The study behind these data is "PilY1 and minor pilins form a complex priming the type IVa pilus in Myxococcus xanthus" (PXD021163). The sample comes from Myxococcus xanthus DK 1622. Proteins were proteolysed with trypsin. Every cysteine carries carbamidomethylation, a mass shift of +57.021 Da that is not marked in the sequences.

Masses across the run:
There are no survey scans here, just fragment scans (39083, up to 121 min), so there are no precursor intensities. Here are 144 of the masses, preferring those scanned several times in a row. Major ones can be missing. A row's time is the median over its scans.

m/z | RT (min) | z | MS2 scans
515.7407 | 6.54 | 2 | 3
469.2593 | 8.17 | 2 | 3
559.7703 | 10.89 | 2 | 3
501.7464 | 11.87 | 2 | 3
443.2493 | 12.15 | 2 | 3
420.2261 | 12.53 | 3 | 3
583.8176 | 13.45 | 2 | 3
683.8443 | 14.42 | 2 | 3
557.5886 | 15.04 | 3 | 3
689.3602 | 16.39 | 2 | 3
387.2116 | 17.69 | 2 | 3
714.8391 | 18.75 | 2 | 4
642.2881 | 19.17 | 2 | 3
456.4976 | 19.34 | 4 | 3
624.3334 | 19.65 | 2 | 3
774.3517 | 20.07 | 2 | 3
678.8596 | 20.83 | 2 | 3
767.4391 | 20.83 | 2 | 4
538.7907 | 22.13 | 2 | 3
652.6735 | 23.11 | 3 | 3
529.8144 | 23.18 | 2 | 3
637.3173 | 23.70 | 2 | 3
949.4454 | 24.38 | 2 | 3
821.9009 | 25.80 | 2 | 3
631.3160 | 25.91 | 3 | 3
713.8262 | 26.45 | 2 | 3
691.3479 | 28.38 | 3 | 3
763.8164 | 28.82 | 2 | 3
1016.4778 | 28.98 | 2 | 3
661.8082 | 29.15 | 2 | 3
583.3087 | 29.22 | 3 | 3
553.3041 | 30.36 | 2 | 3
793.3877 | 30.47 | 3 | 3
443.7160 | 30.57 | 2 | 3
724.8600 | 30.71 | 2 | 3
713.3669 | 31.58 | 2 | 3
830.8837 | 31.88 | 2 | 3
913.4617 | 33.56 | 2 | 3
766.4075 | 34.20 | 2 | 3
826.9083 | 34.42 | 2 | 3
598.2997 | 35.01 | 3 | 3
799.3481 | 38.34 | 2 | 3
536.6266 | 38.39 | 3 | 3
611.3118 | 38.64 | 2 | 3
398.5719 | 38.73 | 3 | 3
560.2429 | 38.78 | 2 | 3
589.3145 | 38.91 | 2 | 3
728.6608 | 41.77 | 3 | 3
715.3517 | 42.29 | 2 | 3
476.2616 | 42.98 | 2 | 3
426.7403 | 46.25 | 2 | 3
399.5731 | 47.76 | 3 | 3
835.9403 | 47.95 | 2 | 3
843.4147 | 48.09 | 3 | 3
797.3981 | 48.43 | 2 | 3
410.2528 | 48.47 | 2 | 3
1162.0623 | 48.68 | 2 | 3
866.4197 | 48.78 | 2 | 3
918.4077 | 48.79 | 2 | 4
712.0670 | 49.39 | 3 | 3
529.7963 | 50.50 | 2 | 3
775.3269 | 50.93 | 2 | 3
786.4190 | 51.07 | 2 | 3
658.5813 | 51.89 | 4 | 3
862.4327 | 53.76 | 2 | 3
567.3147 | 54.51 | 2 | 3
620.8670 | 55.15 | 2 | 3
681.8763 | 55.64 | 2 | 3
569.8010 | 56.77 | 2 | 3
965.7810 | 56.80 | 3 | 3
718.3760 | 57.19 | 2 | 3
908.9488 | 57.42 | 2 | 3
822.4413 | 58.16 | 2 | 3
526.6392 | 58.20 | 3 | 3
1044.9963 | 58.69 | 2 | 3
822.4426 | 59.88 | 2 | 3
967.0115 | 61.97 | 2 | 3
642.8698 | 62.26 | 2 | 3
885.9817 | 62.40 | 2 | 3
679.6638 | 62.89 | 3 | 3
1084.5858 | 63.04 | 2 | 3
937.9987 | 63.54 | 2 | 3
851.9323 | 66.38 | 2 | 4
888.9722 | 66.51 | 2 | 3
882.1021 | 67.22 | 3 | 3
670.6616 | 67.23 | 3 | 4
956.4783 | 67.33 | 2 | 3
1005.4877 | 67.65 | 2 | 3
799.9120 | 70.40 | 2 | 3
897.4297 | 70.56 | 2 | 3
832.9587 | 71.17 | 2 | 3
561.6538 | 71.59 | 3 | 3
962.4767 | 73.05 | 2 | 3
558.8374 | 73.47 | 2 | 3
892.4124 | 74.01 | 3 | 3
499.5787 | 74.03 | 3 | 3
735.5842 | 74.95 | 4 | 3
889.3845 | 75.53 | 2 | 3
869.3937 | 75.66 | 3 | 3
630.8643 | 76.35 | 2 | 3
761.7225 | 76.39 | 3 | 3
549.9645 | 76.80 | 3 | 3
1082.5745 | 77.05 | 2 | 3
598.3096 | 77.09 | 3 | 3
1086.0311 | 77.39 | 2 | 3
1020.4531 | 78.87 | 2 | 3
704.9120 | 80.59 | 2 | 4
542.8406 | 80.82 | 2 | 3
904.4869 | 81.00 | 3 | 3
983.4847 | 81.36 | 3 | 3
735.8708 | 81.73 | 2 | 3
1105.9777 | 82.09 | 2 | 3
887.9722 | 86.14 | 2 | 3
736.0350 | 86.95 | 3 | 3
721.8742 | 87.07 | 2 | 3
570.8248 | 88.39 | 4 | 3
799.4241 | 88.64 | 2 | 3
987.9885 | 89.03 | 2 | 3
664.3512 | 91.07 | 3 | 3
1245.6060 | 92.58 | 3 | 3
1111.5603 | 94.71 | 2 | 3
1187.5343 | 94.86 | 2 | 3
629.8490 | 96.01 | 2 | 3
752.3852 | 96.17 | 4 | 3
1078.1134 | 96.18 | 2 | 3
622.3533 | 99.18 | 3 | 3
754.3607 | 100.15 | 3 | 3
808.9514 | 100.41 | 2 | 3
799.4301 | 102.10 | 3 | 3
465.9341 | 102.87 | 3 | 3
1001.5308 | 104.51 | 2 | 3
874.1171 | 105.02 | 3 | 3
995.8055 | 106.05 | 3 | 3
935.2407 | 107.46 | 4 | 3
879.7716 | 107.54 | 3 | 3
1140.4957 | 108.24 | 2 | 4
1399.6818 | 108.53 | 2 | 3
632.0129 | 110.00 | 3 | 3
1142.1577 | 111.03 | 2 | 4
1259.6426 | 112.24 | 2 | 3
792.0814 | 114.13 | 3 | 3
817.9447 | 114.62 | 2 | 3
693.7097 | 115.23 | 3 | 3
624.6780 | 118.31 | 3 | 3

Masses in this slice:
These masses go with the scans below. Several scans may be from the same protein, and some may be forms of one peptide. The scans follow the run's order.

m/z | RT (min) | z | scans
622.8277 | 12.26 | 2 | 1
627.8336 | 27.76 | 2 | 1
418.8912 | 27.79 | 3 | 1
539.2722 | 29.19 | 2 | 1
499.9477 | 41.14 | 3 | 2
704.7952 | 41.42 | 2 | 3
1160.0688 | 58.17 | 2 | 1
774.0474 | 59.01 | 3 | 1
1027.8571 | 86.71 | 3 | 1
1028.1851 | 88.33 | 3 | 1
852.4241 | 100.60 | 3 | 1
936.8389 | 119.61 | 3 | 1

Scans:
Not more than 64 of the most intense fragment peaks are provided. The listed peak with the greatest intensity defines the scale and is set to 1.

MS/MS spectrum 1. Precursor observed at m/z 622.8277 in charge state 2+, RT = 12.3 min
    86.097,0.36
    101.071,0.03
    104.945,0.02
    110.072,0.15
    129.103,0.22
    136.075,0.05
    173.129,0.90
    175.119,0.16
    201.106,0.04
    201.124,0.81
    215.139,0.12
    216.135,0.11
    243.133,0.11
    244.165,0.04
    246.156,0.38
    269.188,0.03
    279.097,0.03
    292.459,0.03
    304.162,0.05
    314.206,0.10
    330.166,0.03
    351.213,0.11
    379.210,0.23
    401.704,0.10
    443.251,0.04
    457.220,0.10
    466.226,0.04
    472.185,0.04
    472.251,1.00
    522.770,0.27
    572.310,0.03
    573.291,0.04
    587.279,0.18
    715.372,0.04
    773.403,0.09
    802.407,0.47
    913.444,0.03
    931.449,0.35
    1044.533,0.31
Peptide: TVIESKDPEAR
Assignment confidence: 0.99
Lower-ranked matches: none close
Annotated peaks:
    86.097,0.36 Imm-L/I
    101.071,0.03 ?
    104.945,0.02 ?
    110.072,0.15 ?
    129.103,0.22 ?
    136.075,0.05 ?
    173.129,0.90 a2+
    175.119,0.16 y1+
    201.106,0.04 ?
    201.124,0.81 b2+
    215.139,0.12 internal-IE-CO
    216.135,0.11 internal-SK
    243.133,0.11 internal-IE
    244.165,0.04 ?
    246.156,0.38 y2+
    269.188,0.03 ?
    279.097,0.03 ?
    292.459,0.03 ?
    304.162,0.05 ?
    314.206,0.10 b3+
    330.166,0.03 internal-IES
    351.213,0.11 ?
    379.210,0.23 ?
    401.704,0.10 y7++
    443.251,0.04 b4+
    457.220,0.10 y8-H2O++
    466.226,0.04 y8++
    472.185,0.04 ?
    472.251,1.00 y4+
    522.770,0.27 y9++
    572.310,0.03 y10++
    573.291,0.04 ?
    587.279,0.18 y5+
    715.372,0.04 y6+
    773.403,0.09 b7+
    802.407,0.47 y7+
    913.444,0.03 y8-H2O+
    931.449,0.35 y8+
    1044.533,0.31 y9+

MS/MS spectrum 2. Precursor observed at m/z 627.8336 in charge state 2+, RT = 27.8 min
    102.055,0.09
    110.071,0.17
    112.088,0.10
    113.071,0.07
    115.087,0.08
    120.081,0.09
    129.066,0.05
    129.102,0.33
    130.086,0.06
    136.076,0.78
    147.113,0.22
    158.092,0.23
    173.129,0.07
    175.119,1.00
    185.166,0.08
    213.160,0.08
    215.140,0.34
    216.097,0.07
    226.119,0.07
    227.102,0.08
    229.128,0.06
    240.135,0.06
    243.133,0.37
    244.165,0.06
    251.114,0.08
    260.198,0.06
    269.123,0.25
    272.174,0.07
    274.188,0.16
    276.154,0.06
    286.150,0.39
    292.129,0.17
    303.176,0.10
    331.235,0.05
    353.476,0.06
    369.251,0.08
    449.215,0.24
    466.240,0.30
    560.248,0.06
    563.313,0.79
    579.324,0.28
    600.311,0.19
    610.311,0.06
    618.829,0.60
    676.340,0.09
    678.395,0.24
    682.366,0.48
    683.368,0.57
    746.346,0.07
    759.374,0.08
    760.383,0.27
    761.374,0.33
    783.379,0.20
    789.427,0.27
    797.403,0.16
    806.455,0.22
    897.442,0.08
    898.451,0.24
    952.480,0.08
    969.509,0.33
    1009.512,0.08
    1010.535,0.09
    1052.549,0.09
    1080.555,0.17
Peptide: ERYQVIYGAR
Assignment confidence: 0.99
Lower-ranked matches: none close
Annotated peaks:
    102.055,0.09 a1+
    110.071,0.17 ?
    112.088,0.10 Imm-R-NH3
    113.071,0.07 ?
    115.087,0.08 ?
    120.081,0.09 ?
    129.066,0.05 internal-GA
    129.102,0.33 ?
    130.086,0.06 ?
    136.076,0.78 Imm-Y
    147.113,0.22 ?
    158.092,0.23 y1-NH3+
    173.129,0.07 ?
    175.119,1.00 y1+
    185.166,0.08 internal-VI-CO
    213.160,0.08 internal-VI
    215.140,0.34 ?
    216.097,0.07 ?
    226.119,0.07 ?
    227.102,0.08 ?
    229.128,0.06 y2-NH3+
    240.135,0.06 ?
    243.133,0.37 ?
    244.165,0.06 ?
    251.114,0.08 ?
    260.198,0.06 ?
    269.123,0.25 b2-NH3+
    272.174,0.07 ?
    274.188,0.16 ?
    276.154,0.06 ?
    286.150,0.39 b2+
    292.129,0.17 internal-YQ
    303.176,0.10 y3+
    331.235,0.05 ?
    353.476,0.06 ?
    369.251,0.08 ?
    449.215,0.24 b3+
    466.240,0.30 y4+
    560.248,0.06 b4-NH3+
    563.313,0.79 y9++
    579.324,0.28 y5+
    600.311,0.19 ?
    610.311,0.06 ?
    618.829,0.60 parent-H2O++
    676.340,0.09 b5+
    678.395,0.24 y6+
    682.366,0.48 ?
    683.368,0.57 ?
    746.346,0.07 ?
    759.374,0.08 ?
    760.383,0.27 ?
    761.374,0.33 ?
    783.379,0.20 ?
    789.427,0.27 b6+
    797.403,0.16 ?
    806.455,0.22 y7+
    897.442,0.08 ?
    898.451,0.24 ?
    952.480,0.08 b7+
    969.509,0.33 y8+
    1009.512,0.08 b8+
    1010.535,0.09 ?
    1052.549,0.09 a9+
    1080.555,0.17 b9+

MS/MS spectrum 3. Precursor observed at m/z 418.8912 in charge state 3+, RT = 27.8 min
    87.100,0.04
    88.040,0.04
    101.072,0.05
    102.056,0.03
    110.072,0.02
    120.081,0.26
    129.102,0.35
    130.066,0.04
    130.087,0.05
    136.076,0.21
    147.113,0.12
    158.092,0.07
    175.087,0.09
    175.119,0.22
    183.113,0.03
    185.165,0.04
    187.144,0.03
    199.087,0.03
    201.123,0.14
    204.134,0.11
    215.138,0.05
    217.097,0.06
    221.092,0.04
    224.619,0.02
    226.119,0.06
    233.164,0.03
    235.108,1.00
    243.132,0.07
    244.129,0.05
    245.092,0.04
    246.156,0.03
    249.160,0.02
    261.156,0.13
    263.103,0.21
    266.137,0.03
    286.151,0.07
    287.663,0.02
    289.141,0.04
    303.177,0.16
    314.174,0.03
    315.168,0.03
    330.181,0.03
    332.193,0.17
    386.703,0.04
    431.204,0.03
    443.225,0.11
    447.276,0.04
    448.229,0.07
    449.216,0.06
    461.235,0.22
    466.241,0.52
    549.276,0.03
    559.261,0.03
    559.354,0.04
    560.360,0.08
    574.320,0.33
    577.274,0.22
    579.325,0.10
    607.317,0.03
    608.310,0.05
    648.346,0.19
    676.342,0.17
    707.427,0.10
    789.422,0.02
Same neutral mass as scan 2, at another charge and at about the same time. Recurring here: that scan's b2+, b3+, b5+, b6+, y1+, y3+, y4+ and y5+.
Peptide: ERYQVIYGAR
Assignment confidence: 0.99
Lower-ranked matches: none close
Annotated peaks:
    87.100,0.04 ?
    88.040,0.04 ?
    101.072,0.05 Imm-Q
    102.056,0.03 a1+
    110.072,0.02 ?
    120.081,0.26 ?
    129.102,0.35 ?
    130.066,0.04 ?
    130.087,0.05 ?
    136.076,0.21 Imm-Y
    147.113,0.12 ?
    158.092,0.07 y1-NH3+
    175.087,0.09 ?
    175.119,0.22 y1+
    183.113,0.03 ?
    185.165,0.04 ?
    187.144,0.03 ?
    199.087,0.03 ?
    201.123,0.14 ?
    204.134,0.11 ?
    215.138,0.05 ?
    217.097,0.06 ?
    221.092,0.04 ?
    224.619,0.02 ?
    226.119,0.06 ?
    233.164,0.03 ?
    235.108,1.00 ?
    243.132,0.07 ?
    244.129,0.05 ?
    245.092,0.04 ?
    246.156,0.03 y2+
    249.160,0.02 ?
    261.156,0.13 ?
    263.103,0.21 ?
    266.137,0.03 ?
    286.151,0.07 b2+
    287.663,0.02 ?
    289.141,0.04 b4++
    303.177,0.16 y3+
    314.174,0.03 ?
    315.168,0.03 ?
    330.181,0.03 ?
    332.193,0.17 ?
    386.703,0.04 b6-NH3++
    431.204,0.03 b3-H2O+
    443.225,0.11 ?
    447.276,0.04 ?
    448.229,0.07 y4-H2O+
    449.216,0.06 b3+
    461.235,0.22 ?
    466.241,0.52 y4+
    549.276,0.03 a4+
    559.261,0.03 b4-H2O+
    559.354,0.04 ?
    560.360,0.08 ?
    574.320,0.33 ?
    577.274,0.22 b4+
    579.325,0.10 y5+
    607.317,0.03 ?
    608.310,0.05 ?
    648.346,0.19 a5+
    676.342,0.17 b5+
    707.427,0.10 ?
    789.422,0.02 b6+

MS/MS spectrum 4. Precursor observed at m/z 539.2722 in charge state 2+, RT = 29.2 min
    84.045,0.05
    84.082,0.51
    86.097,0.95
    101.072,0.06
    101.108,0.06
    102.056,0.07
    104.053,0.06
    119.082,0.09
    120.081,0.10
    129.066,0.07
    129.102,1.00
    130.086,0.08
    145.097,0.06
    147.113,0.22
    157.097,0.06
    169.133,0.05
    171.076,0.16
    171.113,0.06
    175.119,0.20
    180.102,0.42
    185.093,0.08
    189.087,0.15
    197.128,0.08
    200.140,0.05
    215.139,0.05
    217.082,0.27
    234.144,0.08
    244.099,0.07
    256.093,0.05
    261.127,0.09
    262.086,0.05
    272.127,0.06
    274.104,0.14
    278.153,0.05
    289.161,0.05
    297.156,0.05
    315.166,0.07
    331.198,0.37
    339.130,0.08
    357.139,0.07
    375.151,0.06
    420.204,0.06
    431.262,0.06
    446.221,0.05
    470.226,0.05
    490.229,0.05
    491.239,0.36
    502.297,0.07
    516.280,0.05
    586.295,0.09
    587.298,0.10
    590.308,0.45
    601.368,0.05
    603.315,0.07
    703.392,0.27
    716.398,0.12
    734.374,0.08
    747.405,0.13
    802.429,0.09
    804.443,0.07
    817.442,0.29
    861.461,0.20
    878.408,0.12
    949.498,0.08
Peptide: TDGTLVAMNR
Assignment confidence: 0.99
Lower-ranked matches: none close
Annotated peaks:
    84.045,0.05 ?
    84.082,0.51 ?
    86.097,0.95 Imm-L/I
    101.072,0.06 ?
    101.108,0.06 ?
    102.056,0.07 ?
    104.053,0.06 Imm-M
    119.082,0.09 ?
    120.081,0.10 ?
    129.066,0.07 ?
    129.102,1.00 ?
    130.086,0.08 ?
    145.097,0.06 ?
    147.113,0.22 ?
    157.097,0.06 ?
    169.133,0.05 ?
    171.076,0.16 ?
    171.113,0.06 ?
    175.119,0.20 y1+
    180.102,0.42 ?
    185.093,0.08 ?
    189.087,0.15 a2+
    197.128,0.08 ?
    200.140,0.05 ?
    215.139,0.05 ?
    217.082,0.27 b2+
    234.144,0.08 ?
    244.099,0.07 ?
    256.093,0.05 b3-H2O+
    261.127,0.09 ?
    262.086,0.05 ?
    272.127,0.06 ?
    274.104,0.14 b3+
    278.153,0.05 ?
    289.161,0.05 y2+
    297.156,0.05 ?
    315.166,0.07 ?
    331.198,0.37 ?
    339.130,0.08 ?
    357.139,0.07 b4-H2O+
    375.151,0.06 b4+
    420.204,0.06 y3+
    431.262,0.06 ?
    446.221,0.05 ?
    470.226,0.05 b5-H2O+
    490.229,0.05 ?
    491.239,0.36 y4+
    502.297,0.07 ?
    516.280,0.05 ?
    586.295,0.09 ?
    587.298,0.10 b6+
    590.308,0.45 y5+
    601.368,0.05 ?
    603.315,0.07 ?
    703.392,0.27 y6+
    716.398,0.12 ?
    734.374,0.08 ?
    747.405,0.13 ?
    802.429,0.09 ?
    804.443,0.07 y7+
    817.442,0.29 ?
    861.461,0.20 y8+
    878.408,0.12 ?
    949.498,0.08 ?
Likely interfering peptide: IM[+15.9949]TDVAGNIK, 2+, precursor 539.28. Ions: y1+ 147.113, b2+ 261.127, y4+ 431.262, y5+ 502.297, y6+ 601.368, y7+ 716.398, y8+ 817.442

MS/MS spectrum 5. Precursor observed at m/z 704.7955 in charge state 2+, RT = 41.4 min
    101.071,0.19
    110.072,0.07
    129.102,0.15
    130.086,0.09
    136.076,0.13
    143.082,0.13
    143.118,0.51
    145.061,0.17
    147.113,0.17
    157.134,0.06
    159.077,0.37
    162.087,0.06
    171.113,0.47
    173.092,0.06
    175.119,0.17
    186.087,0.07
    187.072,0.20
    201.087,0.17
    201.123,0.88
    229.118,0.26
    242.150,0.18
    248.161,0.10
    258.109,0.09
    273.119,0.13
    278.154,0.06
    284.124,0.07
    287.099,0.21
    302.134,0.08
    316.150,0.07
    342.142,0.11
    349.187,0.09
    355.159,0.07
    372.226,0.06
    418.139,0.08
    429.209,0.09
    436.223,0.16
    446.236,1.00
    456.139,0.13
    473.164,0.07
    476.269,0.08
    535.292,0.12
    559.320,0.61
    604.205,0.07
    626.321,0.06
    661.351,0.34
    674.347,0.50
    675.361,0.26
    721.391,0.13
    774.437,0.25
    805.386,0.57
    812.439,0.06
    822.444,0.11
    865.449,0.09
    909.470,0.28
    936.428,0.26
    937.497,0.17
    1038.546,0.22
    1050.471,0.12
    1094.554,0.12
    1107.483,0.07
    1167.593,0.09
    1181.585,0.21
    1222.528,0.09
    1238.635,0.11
Peptide: DAN[+0.9840]GNMMDLPSSR
Assignment confidence: 0.99
Lower-ranked matches: none close
Annotated peaks:
    101.071,0.19 ?
    110.072,0.07 ?
    129.102,0.15 ?
    130.086,0.09 ?
    136.076,0.13 ?
    143.082,0.13 ?
    143.118,0.51 ?
    145.061,0.17 ?
    147.113,0.17 ?
    157.134,0.06 ?
    159.077,0.37 a2+
    162.087,0.06 ?
    171.113,0.47 ?
    173.092,0.06 ?
    175.119,0.17 y1+
    186.087,0.07 ?
    187.072,0.20 b2+
    201.087,0.17 ?
    201.123,0.88 ?
    229.118,0.26 ?
    242.150,0.18 ?
    248.161,0.10 ?
    258.109,0.09 ?
    273.119,0.13 ?
    278.154,0.06 ?
    284.124,0.07 ?
    287.099,0.21 internal-N[+0.9840]GN
    302.134,0.08 ?
    316.150,0.07 ?
    342.142,0.11 ?
    349.187,0.09 y3+
    355.159,0.07 ?
    372.226,0.06 ?
    418.139,0.08 internal-N[+0.9840]GNM
    429.209,0.09 y4-NH3+
    436.223,0.16 ?
    446.236,1.00 y4+
    456.139,0.13 b5-NH3+
    473.164,0.07 b5+
    476.269,0.08 ?
    535.292,0.12 ?
    559.320,0.61 y5+
    604.205,0.07 b6+
    626.321,0.06 ?
    661.351,0.34 ?
    674.347,0.50 y6+
    675.361,0.26 ?
    721.391,0.13 ?
    774.437,0.25 ?
    805.386,0.57 y7+
    812.439,0.06 ?
    822.444,0.11 ?
    865.449,0.09 ?
    909.470,0.28 ?
    936.428,0.26 y8+
    937.497,0.17 ?
    1038.546,0.22 ?
    1050.471,0.12 y9+
    1094.554,0.12 ?
    1107.483,0.07 y10+
    1167.593,0.09 ?
    1181.585,0.21 ?
    1222.528,0.09 y11+
    1238.635,0.11 ?

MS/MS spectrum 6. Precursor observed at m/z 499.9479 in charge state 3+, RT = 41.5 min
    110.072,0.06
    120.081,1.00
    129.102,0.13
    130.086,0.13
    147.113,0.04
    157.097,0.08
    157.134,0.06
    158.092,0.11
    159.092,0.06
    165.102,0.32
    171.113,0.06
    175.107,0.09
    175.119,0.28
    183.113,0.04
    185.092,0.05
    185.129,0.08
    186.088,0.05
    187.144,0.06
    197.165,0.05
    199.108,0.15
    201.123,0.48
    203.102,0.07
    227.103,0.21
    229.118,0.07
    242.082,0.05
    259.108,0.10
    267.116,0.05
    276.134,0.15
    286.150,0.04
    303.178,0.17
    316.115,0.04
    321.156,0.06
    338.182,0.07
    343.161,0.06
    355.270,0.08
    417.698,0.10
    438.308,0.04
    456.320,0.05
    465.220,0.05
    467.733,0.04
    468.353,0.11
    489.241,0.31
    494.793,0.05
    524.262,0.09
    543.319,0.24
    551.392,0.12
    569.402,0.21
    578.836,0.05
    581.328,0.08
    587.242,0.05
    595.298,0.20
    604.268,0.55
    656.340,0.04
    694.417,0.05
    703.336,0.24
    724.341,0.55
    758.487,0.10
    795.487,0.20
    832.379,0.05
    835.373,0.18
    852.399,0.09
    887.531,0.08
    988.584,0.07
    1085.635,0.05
Peptide: KLIITPEVN[+0.9840]GEQR
Assignment confidence: 0.99
Lower-ranked matches: none close
Annotated peaks:
    110.072,0.06 ?
    120.081,1.00 ?
    129.102,0.13 ?
    130.086,0.13 ?
    147.113,0.04 ?
    157.097,0.08 ?
    157.134,0.06 ?
    158.092,0.11 y1-NH3+
    159.092,0.06 ?
    165.102,0.32 ?
    171.113,0.06 ?
    175.107,0.09 ?
    175.119,0.28 y1+
    183.113,0.04 ?
    185.092,0.05 ?
    185.129,0.08 ?
    186.088,0.05 ?
    187.144,0.06 ?
    197.165,0.05 ?
    199.108,0.15 ?
    201.123,0.48 ?
    203.102,0.07 ?
    227.103,0.21 ?
    229.118,0.07 ?
    242.082,0.05 ?
    259.108,0.10 ?
    267.116,0.05 ?
    276.134,0.15 ?
    286.150,0.04 y2-NH3+
    303.178,0.17 y2+
    316.115,0.04 ?
    321.156,0.06 ?
    338.182,0.07 ?
    343.161,0.06 ?
    355.270,0.08 b3+
    417.698,0.10 ?
    438.308,0.04 ?
    456.320,0.05 ?
    465.220,0.05 y8++
    467.733,0.04 ?
    468.353,0.11 b4+
    489.241,0.31 y4+
    494.793,0.05 ?
    524.262,0.09 ?
    543.319,0.24 ?
    551.392,0.12 b5-H2O+
    569.402,0.21 b5+
    578.836,0.05 ?
    581.328,0.08 ?
    587.242,0.05 y5-NH3+
    595.298,0.20 ?
    604.268,0.55 y5+
    656.340,0.04 ?
    694.417,0.05 ?
    703.336,0.24 y6+
    724.341,0.55 ?
    758.487,0.10 ?
    795.487,0.20 ?
    832.379,0.05 y7+
    835.373,0.18 ?
    852.399,0.09 ?
    887.531,0.08 ?
    988.584,0.07 ?
    1085.635,0.05 ?

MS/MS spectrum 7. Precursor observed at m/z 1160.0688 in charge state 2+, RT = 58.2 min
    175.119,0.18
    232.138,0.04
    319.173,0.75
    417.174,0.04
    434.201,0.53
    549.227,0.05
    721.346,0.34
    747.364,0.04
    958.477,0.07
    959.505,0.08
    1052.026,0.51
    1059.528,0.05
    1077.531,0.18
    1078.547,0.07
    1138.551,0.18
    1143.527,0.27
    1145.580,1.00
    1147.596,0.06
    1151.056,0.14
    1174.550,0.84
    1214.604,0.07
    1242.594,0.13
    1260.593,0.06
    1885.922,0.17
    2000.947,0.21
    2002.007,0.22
Peptide: TDGTLVAMNRN[+0.9840]GEIVVVDDSGR
Assignment confidence: 0.90
Lower-ranked matches: none close
Annotated peaks:
    175.119,0.18 y1+
    232.138,0.04 y2+
    319.173,0.75 y3+
    417.174,0.04 y4-NH3+
    434.201,0.53 y4+
    549.227,0.05 y5+
    721.346,0.34 ?
    747.364,0.04 y7+
    958.477,0.07 ?
    959.505,0.08 y9+
    1052.026,0.51 y20++
    1059.528,0.05 b10+
    1077.531,0.18 ?
    1078.547,0.07 ?
    1138.551,0.18 ?
    1143.527,0.27 ?
    1145.580,1.00 y11+
    1147.596,0.06 ?
    1151.056,0.14 parent-H2O++
    1174.550,0.84 b11+
    1214.604,0.07 ?
    1242.594,0.13 y12-H2O+
    1260.593,0.06 y12+
    1885.922,0.17 b18+
    2000.947,0.21 b19+
    2002.007,0.22 ?

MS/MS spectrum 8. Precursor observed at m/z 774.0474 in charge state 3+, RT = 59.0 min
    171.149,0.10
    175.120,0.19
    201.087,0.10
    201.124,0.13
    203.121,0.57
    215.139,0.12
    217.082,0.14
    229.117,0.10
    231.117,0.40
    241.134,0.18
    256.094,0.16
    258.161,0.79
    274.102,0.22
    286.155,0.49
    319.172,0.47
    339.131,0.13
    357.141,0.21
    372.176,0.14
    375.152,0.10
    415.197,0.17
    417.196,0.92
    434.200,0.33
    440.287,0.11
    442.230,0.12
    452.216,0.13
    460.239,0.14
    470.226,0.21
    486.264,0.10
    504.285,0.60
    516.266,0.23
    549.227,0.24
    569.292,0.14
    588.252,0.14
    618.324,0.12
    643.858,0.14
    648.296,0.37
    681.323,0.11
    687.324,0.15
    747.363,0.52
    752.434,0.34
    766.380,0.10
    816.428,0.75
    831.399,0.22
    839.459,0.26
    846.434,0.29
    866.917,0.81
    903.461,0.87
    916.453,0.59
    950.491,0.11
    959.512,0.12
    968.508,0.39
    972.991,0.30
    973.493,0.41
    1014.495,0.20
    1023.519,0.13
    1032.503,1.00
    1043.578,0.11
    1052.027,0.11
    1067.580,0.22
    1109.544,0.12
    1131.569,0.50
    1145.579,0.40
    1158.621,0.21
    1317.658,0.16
Peptide: TDGTLVAMNRN[+0.9840]GEIVVVDDSGR at M+1
Assignment confidence: 0.80
Lower-ranked matches: TDGTLVAMN[+0.9840]RNGEIVVVDDSGR at M+1 (confidence 0.10)
Annotated peaks under the best match:
    171.149,0.10 ?
    175.120,0.19 y1+
    201.087,0.10 ?
    201.124,0.13 ?
    203.121,0.57 ?
    215.139,0.12 ?
    217.082,0.14 b2+
    229.117,0.10 ?
    231.117,0.40 ?
    241.134,0.18 ?
    256.094,0.16 b3-H2O+
    258.161,0.79 ?
    274.102,0.22 b3+
    286.155,0.49 ?
    319.172,0.47 y3+
    339.131,0.13 ?
    357.141,0.21 b4-H2O+
    372.176,0.14 ?
    375.152,0.10 b4+
    415.197,0.17 ?
    417.196,0.92 ?
    434.200,0.33 y4+
    440.287,0.11 ?
    442.230,0.12 ?
    452.216,0.13 ?
    460.239,0.14 ?
    470.226,0.21 b5-H2O+
    486.264,0.10 ?
    504.285,0.60 ?
    516.266,0.23 ?
    549.227,0.24 y5+
    569.292,0.14 b6-H2O+
    588.252,0.14 ?
    618.324,0.12 ?
    643.858,0.14 ?
    648.296,0.37 y6+
    681.323,0.11 ?
    687.324,0.15 ?
    747.363,0.52 y7+
    752.434,0.34 ?
    766.380,0.10 ?
    816.428,0.75 ?
    831.399,0.22 y15++
    839.459,0.26 ?
    846.434,0.29 y8+
    866.917,0.81 y16++
    903.461,0.87 ?
    916.453,0.59 y17++
    950.491,0.11 ?
    959.512,0.12 y9+
    968.508,0.39 ?
    972.991,0.30 y18++
    973.493,0.41 y18++ 13C
    1014.495,0.20 ?
    1023.519,0.13 y19++
    1032.503,1.00 ?
    1043.578,0.11 ?
    1052.027,0.11 y20++
    1067.580,0.22 ?
    1109.544,0.12 y21++
    1131.569,0.50 ?
    1145.579,0.40 y11+
    1158.621,0.21 ?
    1317.658,0.16 ?

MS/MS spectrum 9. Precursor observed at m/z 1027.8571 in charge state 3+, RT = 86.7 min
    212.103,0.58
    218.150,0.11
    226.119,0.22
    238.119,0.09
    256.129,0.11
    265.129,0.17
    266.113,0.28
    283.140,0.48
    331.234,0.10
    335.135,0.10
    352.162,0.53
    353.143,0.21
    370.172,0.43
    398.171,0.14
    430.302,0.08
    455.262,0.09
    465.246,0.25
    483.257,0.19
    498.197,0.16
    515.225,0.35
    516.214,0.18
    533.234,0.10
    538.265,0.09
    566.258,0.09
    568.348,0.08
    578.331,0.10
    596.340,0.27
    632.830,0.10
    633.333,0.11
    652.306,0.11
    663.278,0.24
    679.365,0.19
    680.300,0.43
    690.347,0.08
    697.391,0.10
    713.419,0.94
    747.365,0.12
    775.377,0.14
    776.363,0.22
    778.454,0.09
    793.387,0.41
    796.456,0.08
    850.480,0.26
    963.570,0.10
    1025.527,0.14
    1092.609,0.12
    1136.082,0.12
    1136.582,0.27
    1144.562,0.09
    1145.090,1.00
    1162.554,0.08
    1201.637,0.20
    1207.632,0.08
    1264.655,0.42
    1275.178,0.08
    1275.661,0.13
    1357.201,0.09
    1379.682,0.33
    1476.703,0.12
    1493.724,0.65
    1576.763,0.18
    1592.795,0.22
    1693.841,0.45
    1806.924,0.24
Peptide: NPASYFLPQGSIITVNDGDEIHPGEVIAK
Assignment confidence: 0.99
Lower-ranked matches: none close
Annotated peaks:
    212.103,0.58 b2+
    218.150,0.11 y2+
    226.119,0.22 internal-PQ
    238.119,0.09 internal-PAS-H2O
    256.129,0.11 internal-PAS
    265.129,0.17 b3-H2O+
    266.113,0.28 b3-NH3+
    283.140,0.48 b3+
    331.234,0.10 y3+
    335.135,0.10 ?
    352.162,0.53 b4-H2O+
    353.143,0.21 b4-NH3+
    370.172,0.43 b4+
    398.171,0.14 internal-SYF
    430.302,0.08 y4+
    455.262,0.09 ?
    465.246,0.25 ?
    483.257,0.19 internal-PQGSI
    498.197,0.16 ?
    515.225,0.35 b5-H2O+
    516.214,0.18 b5-NH3+
    533.234,0.10 b5+
    538.265,0.09 ?
    566.258,0.09 internal-PASYF
    568.348,0.08 ?
    578.331,0.10 ?
    596.340,0.27 internal-PQGSII
    632.830,0.10 y12++
    633.333,0.11 y12++ 13C
    652.306,0.11 a6+
    663.278,0.24 b6-NH3+
    679.365,0.19 ?
    680.300,0.43 b6+
    690.347,0.08 y13++
    697.391,0.10 ?
    713.419,0.94 y7+
    747.365,0.12 y14++
    775.377,0.14 b7-H2O+
    776.363,0.22 b7-NH3+
    778.454,0.09 ?
    793.387,0.41 b7+
    796.456,0.08 ?
    850.480,0.26 y8+
    963.570,0.10 y9+
    1025.527,0.14 ?
    1092.609,0.12 y10+
    1136.082,0.12 y22-H2O++
    1136.582,0.27 y22-NH3++
    1144.562,0.09 ?
    1145.090,1.00 y22++
    1162.554,0.08 b11+
    1201.637,0.20 y23++
    1207.632,0.08 y11+
    1264.655,0.42 y12+
    1275.178,0.08 y24++
    1275.661,0.13 ?
    1357.201,0.09 ?
    1379.682,0.33 y13+
    1476.703,0.12 y14-NH3+
    1493.724,0.65 y14+
    1576.763,0.18 ?
    1592.795,0.22 y15+
    1693.841,0.45 y16+
    1806.924,0.24 y17+

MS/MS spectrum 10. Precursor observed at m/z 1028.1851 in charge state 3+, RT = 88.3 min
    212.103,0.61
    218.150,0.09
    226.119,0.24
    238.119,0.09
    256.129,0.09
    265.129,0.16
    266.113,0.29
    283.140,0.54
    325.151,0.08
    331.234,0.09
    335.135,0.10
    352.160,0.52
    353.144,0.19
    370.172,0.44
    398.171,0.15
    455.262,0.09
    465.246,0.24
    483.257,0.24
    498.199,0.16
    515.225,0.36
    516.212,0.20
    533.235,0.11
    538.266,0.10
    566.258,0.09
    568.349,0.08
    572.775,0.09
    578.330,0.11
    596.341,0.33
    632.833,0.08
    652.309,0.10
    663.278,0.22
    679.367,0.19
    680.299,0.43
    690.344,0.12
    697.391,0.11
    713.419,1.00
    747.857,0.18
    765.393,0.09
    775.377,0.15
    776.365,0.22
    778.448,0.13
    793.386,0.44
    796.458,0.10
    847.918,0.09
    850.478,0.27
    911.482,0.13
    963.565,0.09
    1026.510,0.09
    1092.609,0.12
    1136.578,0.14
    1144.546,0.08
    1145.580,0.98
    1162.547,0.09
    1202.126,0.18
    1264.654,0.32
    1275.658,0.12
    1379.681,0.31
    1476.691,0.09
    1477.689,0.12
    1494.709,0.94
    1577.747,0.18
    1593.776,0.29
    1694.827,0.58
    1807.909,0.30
Relative to scan 9, the neutral mass is about 0.98 Da heavier. Shared peaks include that scan's y7+, y8+, y9+, y10+, y12+, y12++, y13+ and y13++. Moved by the same mass, divided by the ion's charge: scan 9's y14+ to 1494.709, y14++ to 747.857, y15+ to 1593.776, y16+ to 1694.827, y17+ to 1807.909.
Peptide: NPASYFLPQGSIITVN[+0.9840]DGDEIHPGEVIAK
Assignment confidence: 0.99
Lower-ranked matches: none close
Annotated peaks:
    212.103,0.61 b2+
    218.150,0.09 y2+
    226.119,0.24 internal-PQ
    238.119,0.09 internal-PAS-H2O
    256.129,0.09 internal-PAS
    265.129,0.16 b3-H2O+
    266.113,0.29 b3-NH3+
    283.140,0.54 b3+
    325.151,0.08 ?
    331.234,0.09 y3+
    335.135,0.10 ?
    352.160,0.52 b4-H2O+
    353.144,0.19 b4-NH3+
    370.172,0.44 b4+
    398.171,0.15 internal-SYF
    455.262,0.09 ?
    465.246,0.24 ?
    483.257,0.24 internal-PQGSI
    498.199,0.16 ?
    515.225,0.36 b5-H2O+
    516.212,0.20 b5-NH3+
    533.235,0.11 b5+
    538.266,0.10 ?
    566.258,0.09 internal-PASYF
    568.349,0.08 ?
    572.775,0.09 ?
    578.330,0.11 ?
    596.341,0.33 internal-PQGSII
    632.833,0.08 y12++
    652.309,0.10 a6+
    663.278,0.22 b6-NH3+
    679.367,0.19 ?
    680.299,0.43 b6+
    690.344,0.12 y13++
    697.391,0.11 ?
    713.419,1.00 y7+
    747.857,0.18 y14++
    765.393,0.09 a7+
    775.377,0.15 b7-H2O+
    776.365,0.22 b7-NH3+
    778.448,0.13 ?
    793.386,0.44 b7+
    796.458,0.10 ?
    847.918,0.09 y16++
    850.478,0.27 y8+
    911.482,0.13 ?
    963.565,0.09 y9+
    1026.510,0.09 ?
    1092.609,0.12 y10+
    1136.578,0.14 y22-H2O++
    1144.546,0.08 b11-H2O+
    1145.580,0.98 y22++
    1162.547,0.09 b11+
    1202.126,0.18 y23++
    1264.654,0.32 y12+
    1275.658,0.12 ?
    1379.681,0.31 y13+
    1476.691,0.09 y14-H2O+
    1477.689,0.12 y14-NH3+
    1494.709,0.94 y14+
    1577.747,0.18 ?
    1593.776,0.29 y15+
    1694.827,0.58 y16+
    1807.909,0.30 y17+

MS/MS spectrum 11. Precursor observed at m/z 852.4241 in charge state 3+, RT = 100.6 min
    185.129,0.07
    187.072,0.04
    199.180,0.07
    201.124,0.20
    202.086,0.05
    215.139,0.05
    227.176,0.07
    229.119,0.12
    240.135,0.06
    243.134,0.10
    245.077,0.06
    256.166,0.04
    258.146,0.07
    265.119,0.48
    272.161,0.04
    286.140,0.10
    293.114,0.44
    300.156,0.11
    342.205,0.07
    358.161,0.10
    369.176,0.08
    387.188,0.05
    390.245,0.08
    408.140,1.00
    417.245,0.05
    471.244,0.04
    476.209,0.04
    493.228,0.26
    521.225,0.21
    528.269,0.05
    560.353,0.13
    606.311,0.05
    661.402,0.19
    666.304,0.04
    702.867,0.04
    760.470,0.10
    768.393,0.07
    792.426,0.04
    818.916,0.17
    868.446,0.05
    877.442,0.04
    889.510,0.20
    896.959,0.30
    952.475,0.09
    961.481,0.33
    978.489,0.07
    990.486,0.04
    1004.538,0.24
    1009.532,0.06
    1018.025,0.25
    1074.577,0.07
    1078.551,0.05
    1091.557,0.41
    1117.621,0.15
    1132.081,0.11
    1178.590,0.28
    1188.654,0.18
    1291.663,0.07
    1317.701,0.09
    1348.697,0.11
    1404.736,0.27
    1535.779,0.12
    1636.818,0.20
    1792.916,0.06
Peptide: YEDIIEGVTMSEALDEVTGLSRK
Assignment confidence: 0.99
Lower-ranked matches: none close
Annotated peaks:
    185.129,0.07 internal-AL
    187.072,0.04 internal-EG
    199.180,0.07 internal-II-CO
    201.124,0.20 internal-VT
    202.086,0.05 ?
    215.139,0.05 internal-IE-CO
    227.176,0.07 internal-II
    229.119,0.12 internal-DI
    240.135,0.06 internal-GVT-H2O
    243.134,0.10 internal-IE
    245.077,0.06 internal-ED
    256.166,0.04 ?
    258.146,0.07 internal-GVT
    265.119,0.48 a2+
    272.161,0.04 internal-TGL
    286.140,0.10 internal-EGV
    293.114,0.44 b2+
    300.156,0.11 internal-IEG
    342.205,0.07 internal-DII
    358.161,0.10 internal-EDI
    369.176,0.08 ?
    387.188,0.05 internal-EGVT
    390.245,0.08 y3+
    408.140,1.00 b3+
    417.245,0.05 ?
    471.244,0.04 internal-EDII
    476.209,0.04 ?
    493.228,0.26 a4+
    521.225,0.21 b4+
    528.269,0.05 ?
    560.353,0.13 y5+
    606.311,0.05 ?
    661.402,0.19 y6+
    666.304,0.04 ?
    702.867,0.04 y13++
    760.470,0.10 y7+
    768.393,0.07 y14++
    792.426,0.04 ?
    818.916,0.17 y15++
    868.446,0.05 y16++
    877.442,0.04 ?
    889.510,0.20 y8+
    896.959,0.30 y17++
    952.475,0.09 y18-H2O++
    961.481,0.33 y18++
    978.489,0.07 ?
    990.486,0.04 ?
    1004.538,0.24 y9+
    1009.532,0.06 ?
    1018.025,0.25 y19++
    1074.577,0.07 y20++
    1078.551,0.05 ?
    1091.557,0.41 ?
    1117.621,0.15 y10+
    1132.081,0.11 y21++
    1178.590,0.28 ?
    1188.654,0.18 y11+
    1291.663,0.07 ?
    1317.701,0.09 y12+
    1348.697,0.11 ?
    1404.736,0.27 y13+
    1535.779,0.12 y14+
    1636.818,0.20 y15+
    1792.916,0.06 y17+

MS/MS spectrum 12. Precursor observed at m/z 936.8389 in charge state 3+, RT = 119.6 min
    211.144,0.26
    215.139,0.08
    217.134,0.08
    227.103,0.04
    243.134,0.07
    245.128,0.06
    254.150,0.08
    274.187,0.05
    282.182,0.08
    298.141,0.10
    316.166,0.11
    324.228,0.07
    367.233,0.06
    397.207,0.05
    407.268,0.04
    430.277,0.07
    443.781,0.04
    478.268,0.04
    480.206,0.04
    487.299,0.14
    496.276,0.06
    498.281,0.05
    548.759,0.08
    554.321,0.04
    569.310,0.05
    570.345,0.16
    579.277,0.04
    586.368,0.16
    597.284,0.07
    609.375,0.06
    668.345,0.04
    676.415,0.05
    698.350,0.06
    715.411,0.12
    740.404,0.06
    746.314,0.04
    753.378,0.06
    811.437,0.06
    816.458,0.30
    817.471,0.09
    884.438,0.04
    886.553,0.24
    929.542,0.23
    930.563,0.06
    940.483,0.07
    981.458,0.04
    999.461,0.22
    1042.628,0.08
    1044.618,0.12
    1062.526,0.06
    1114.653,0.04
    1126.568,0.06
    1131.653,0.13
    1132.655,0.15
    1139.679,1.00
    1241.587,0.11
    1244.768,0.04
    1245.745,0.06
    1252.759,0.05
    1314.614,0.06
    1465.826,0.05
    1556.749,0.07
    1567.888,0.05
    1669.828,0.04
Peptide: IEPGVLMAEWDPFAIPLLTEVGGVVR
Assignment confidence: 0.99
Lower-ranked matches: none close
Annotated peaks:
    211.144,0.26 internal-IP
    215.139,0.08 a2+
    217.134,0.08 internal-PF-CO
    227.103,0.04 internal-EP
    243.134,0.07 b2+
    245.128,0.06 internal-PF
    254.150,0.08 internal-PGV
    274.187,0.05 y2+
    282.182,0.08 internal-AIP
    298.141,0.10 ?
    316.166,0.11 internal-PFA
    324.228,0.07 internal-IPL
    367.233,0.06 internal-PGVL
    397.207,0.05 b4+
    407.268,0.04 ?
    430.277,0.07 y4+
    443.781,0.04 ?
    478.268,0.04 b5-H2O+
    480.206,0.04 ?
    487.299,0.14 y5+
    496.276,0.06 b5+
    498.281,0.05 ?
    548.759,0.08 ?
    554.321,0.04 internal-PLLTE
    569.310,0.05 internal-PGVLMA
    570.345,0.16 y11++
    579.277,0.04 ?
    586.368,0.16 y6+
    597.284,0.07 ?
    609.375,0.06 ?
    668.345,0.04 ?
    676.415,0.05 ?
    698.350,0.06 ?
    715.411,0.12 y7+
    740.404,0.06 b7+
    746.314,0.04 ?
    753.378,0.06 ?
    811.437,0.06 b8+
    816.458,0.30 y8+
    817.471,0.09 ?
    884.438,0.04 ?
    886.553,0.24 ?
    929.542,0.23 y9+
    930.563,0.06 ?
    940.483,0.07 b9+
    981.458,0.04 ?
    999.461,0.22 ?
    1042.628,0.08 y10+
    1044.618,0.12 ?
    1062.526,0.06 ?
    1114.653,0.04 ?
    1126.568,0.06 b10+
    1131.653,0.13 ?
    1132.655,0.15 ?
    1139.679,1.00 y11+
    1241.587,0.11 b11+
    1244.768,0.04 ?
    1245.745,0.06 ?
    1252.759,0.05 y12+
    1314.614,0.06 ?
    1465.826,0.05 ?
    1556.749,0.07 b14+
    1567.888,0.05 ?
    1669.828,0.04 b15+

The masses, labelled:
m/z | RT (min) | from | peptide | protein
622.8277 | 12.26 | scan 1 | TVIESKDPEAR | rpoC
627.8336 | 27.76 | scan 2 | ERYQVIYGAR | rpoC
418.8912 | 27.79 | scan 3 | ERYQVIYGAR | rpoC
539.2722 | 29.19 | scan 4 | TDGTLVAMNR | rpoC
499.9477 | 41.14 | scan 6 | KLIITPEVN[+0.9840]GEQR | rpoC
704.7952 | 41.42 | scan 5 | DAN[+0.9840]GNMMDLPSSR | rpoC
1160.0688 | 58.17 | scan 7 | TDGTLVAMNRN[+0.9840]GEIVVVDDSGR | rpoC
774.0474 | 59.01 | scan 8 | TDGTLVAMNRN[+0.9840]GEIVVVDDSGR at M+1 (uncertain) | rpoC
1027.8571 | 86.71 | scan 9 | NPASYFLPQGSIITVNDGDEIHPGEVIAK | rpoC
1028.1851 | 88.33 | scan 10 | NPASYFLPQGSIITVN[+0.9840]DGDEIHPGEVIAK | rpoC
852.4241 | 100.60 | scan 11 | YEDIIEGVTMSEALDEVTGLSRK | rpoC
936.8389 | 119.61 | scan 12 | IEPGVLMAEWDPFAIPLLTEVGGVVR | rpoC

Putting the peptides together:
- Scans 1, 2, 3, 4, 5, 6, 7, 8, 9, 10, 11 and 12: 9 peptides of DNA-directed RNA polymerase subunit beta' (rpoC, Q1D7U2). These scans cover residues 960-981, 984-993, 1002-1061, 1068-1109 and 1160-1172 of its 1403 residues.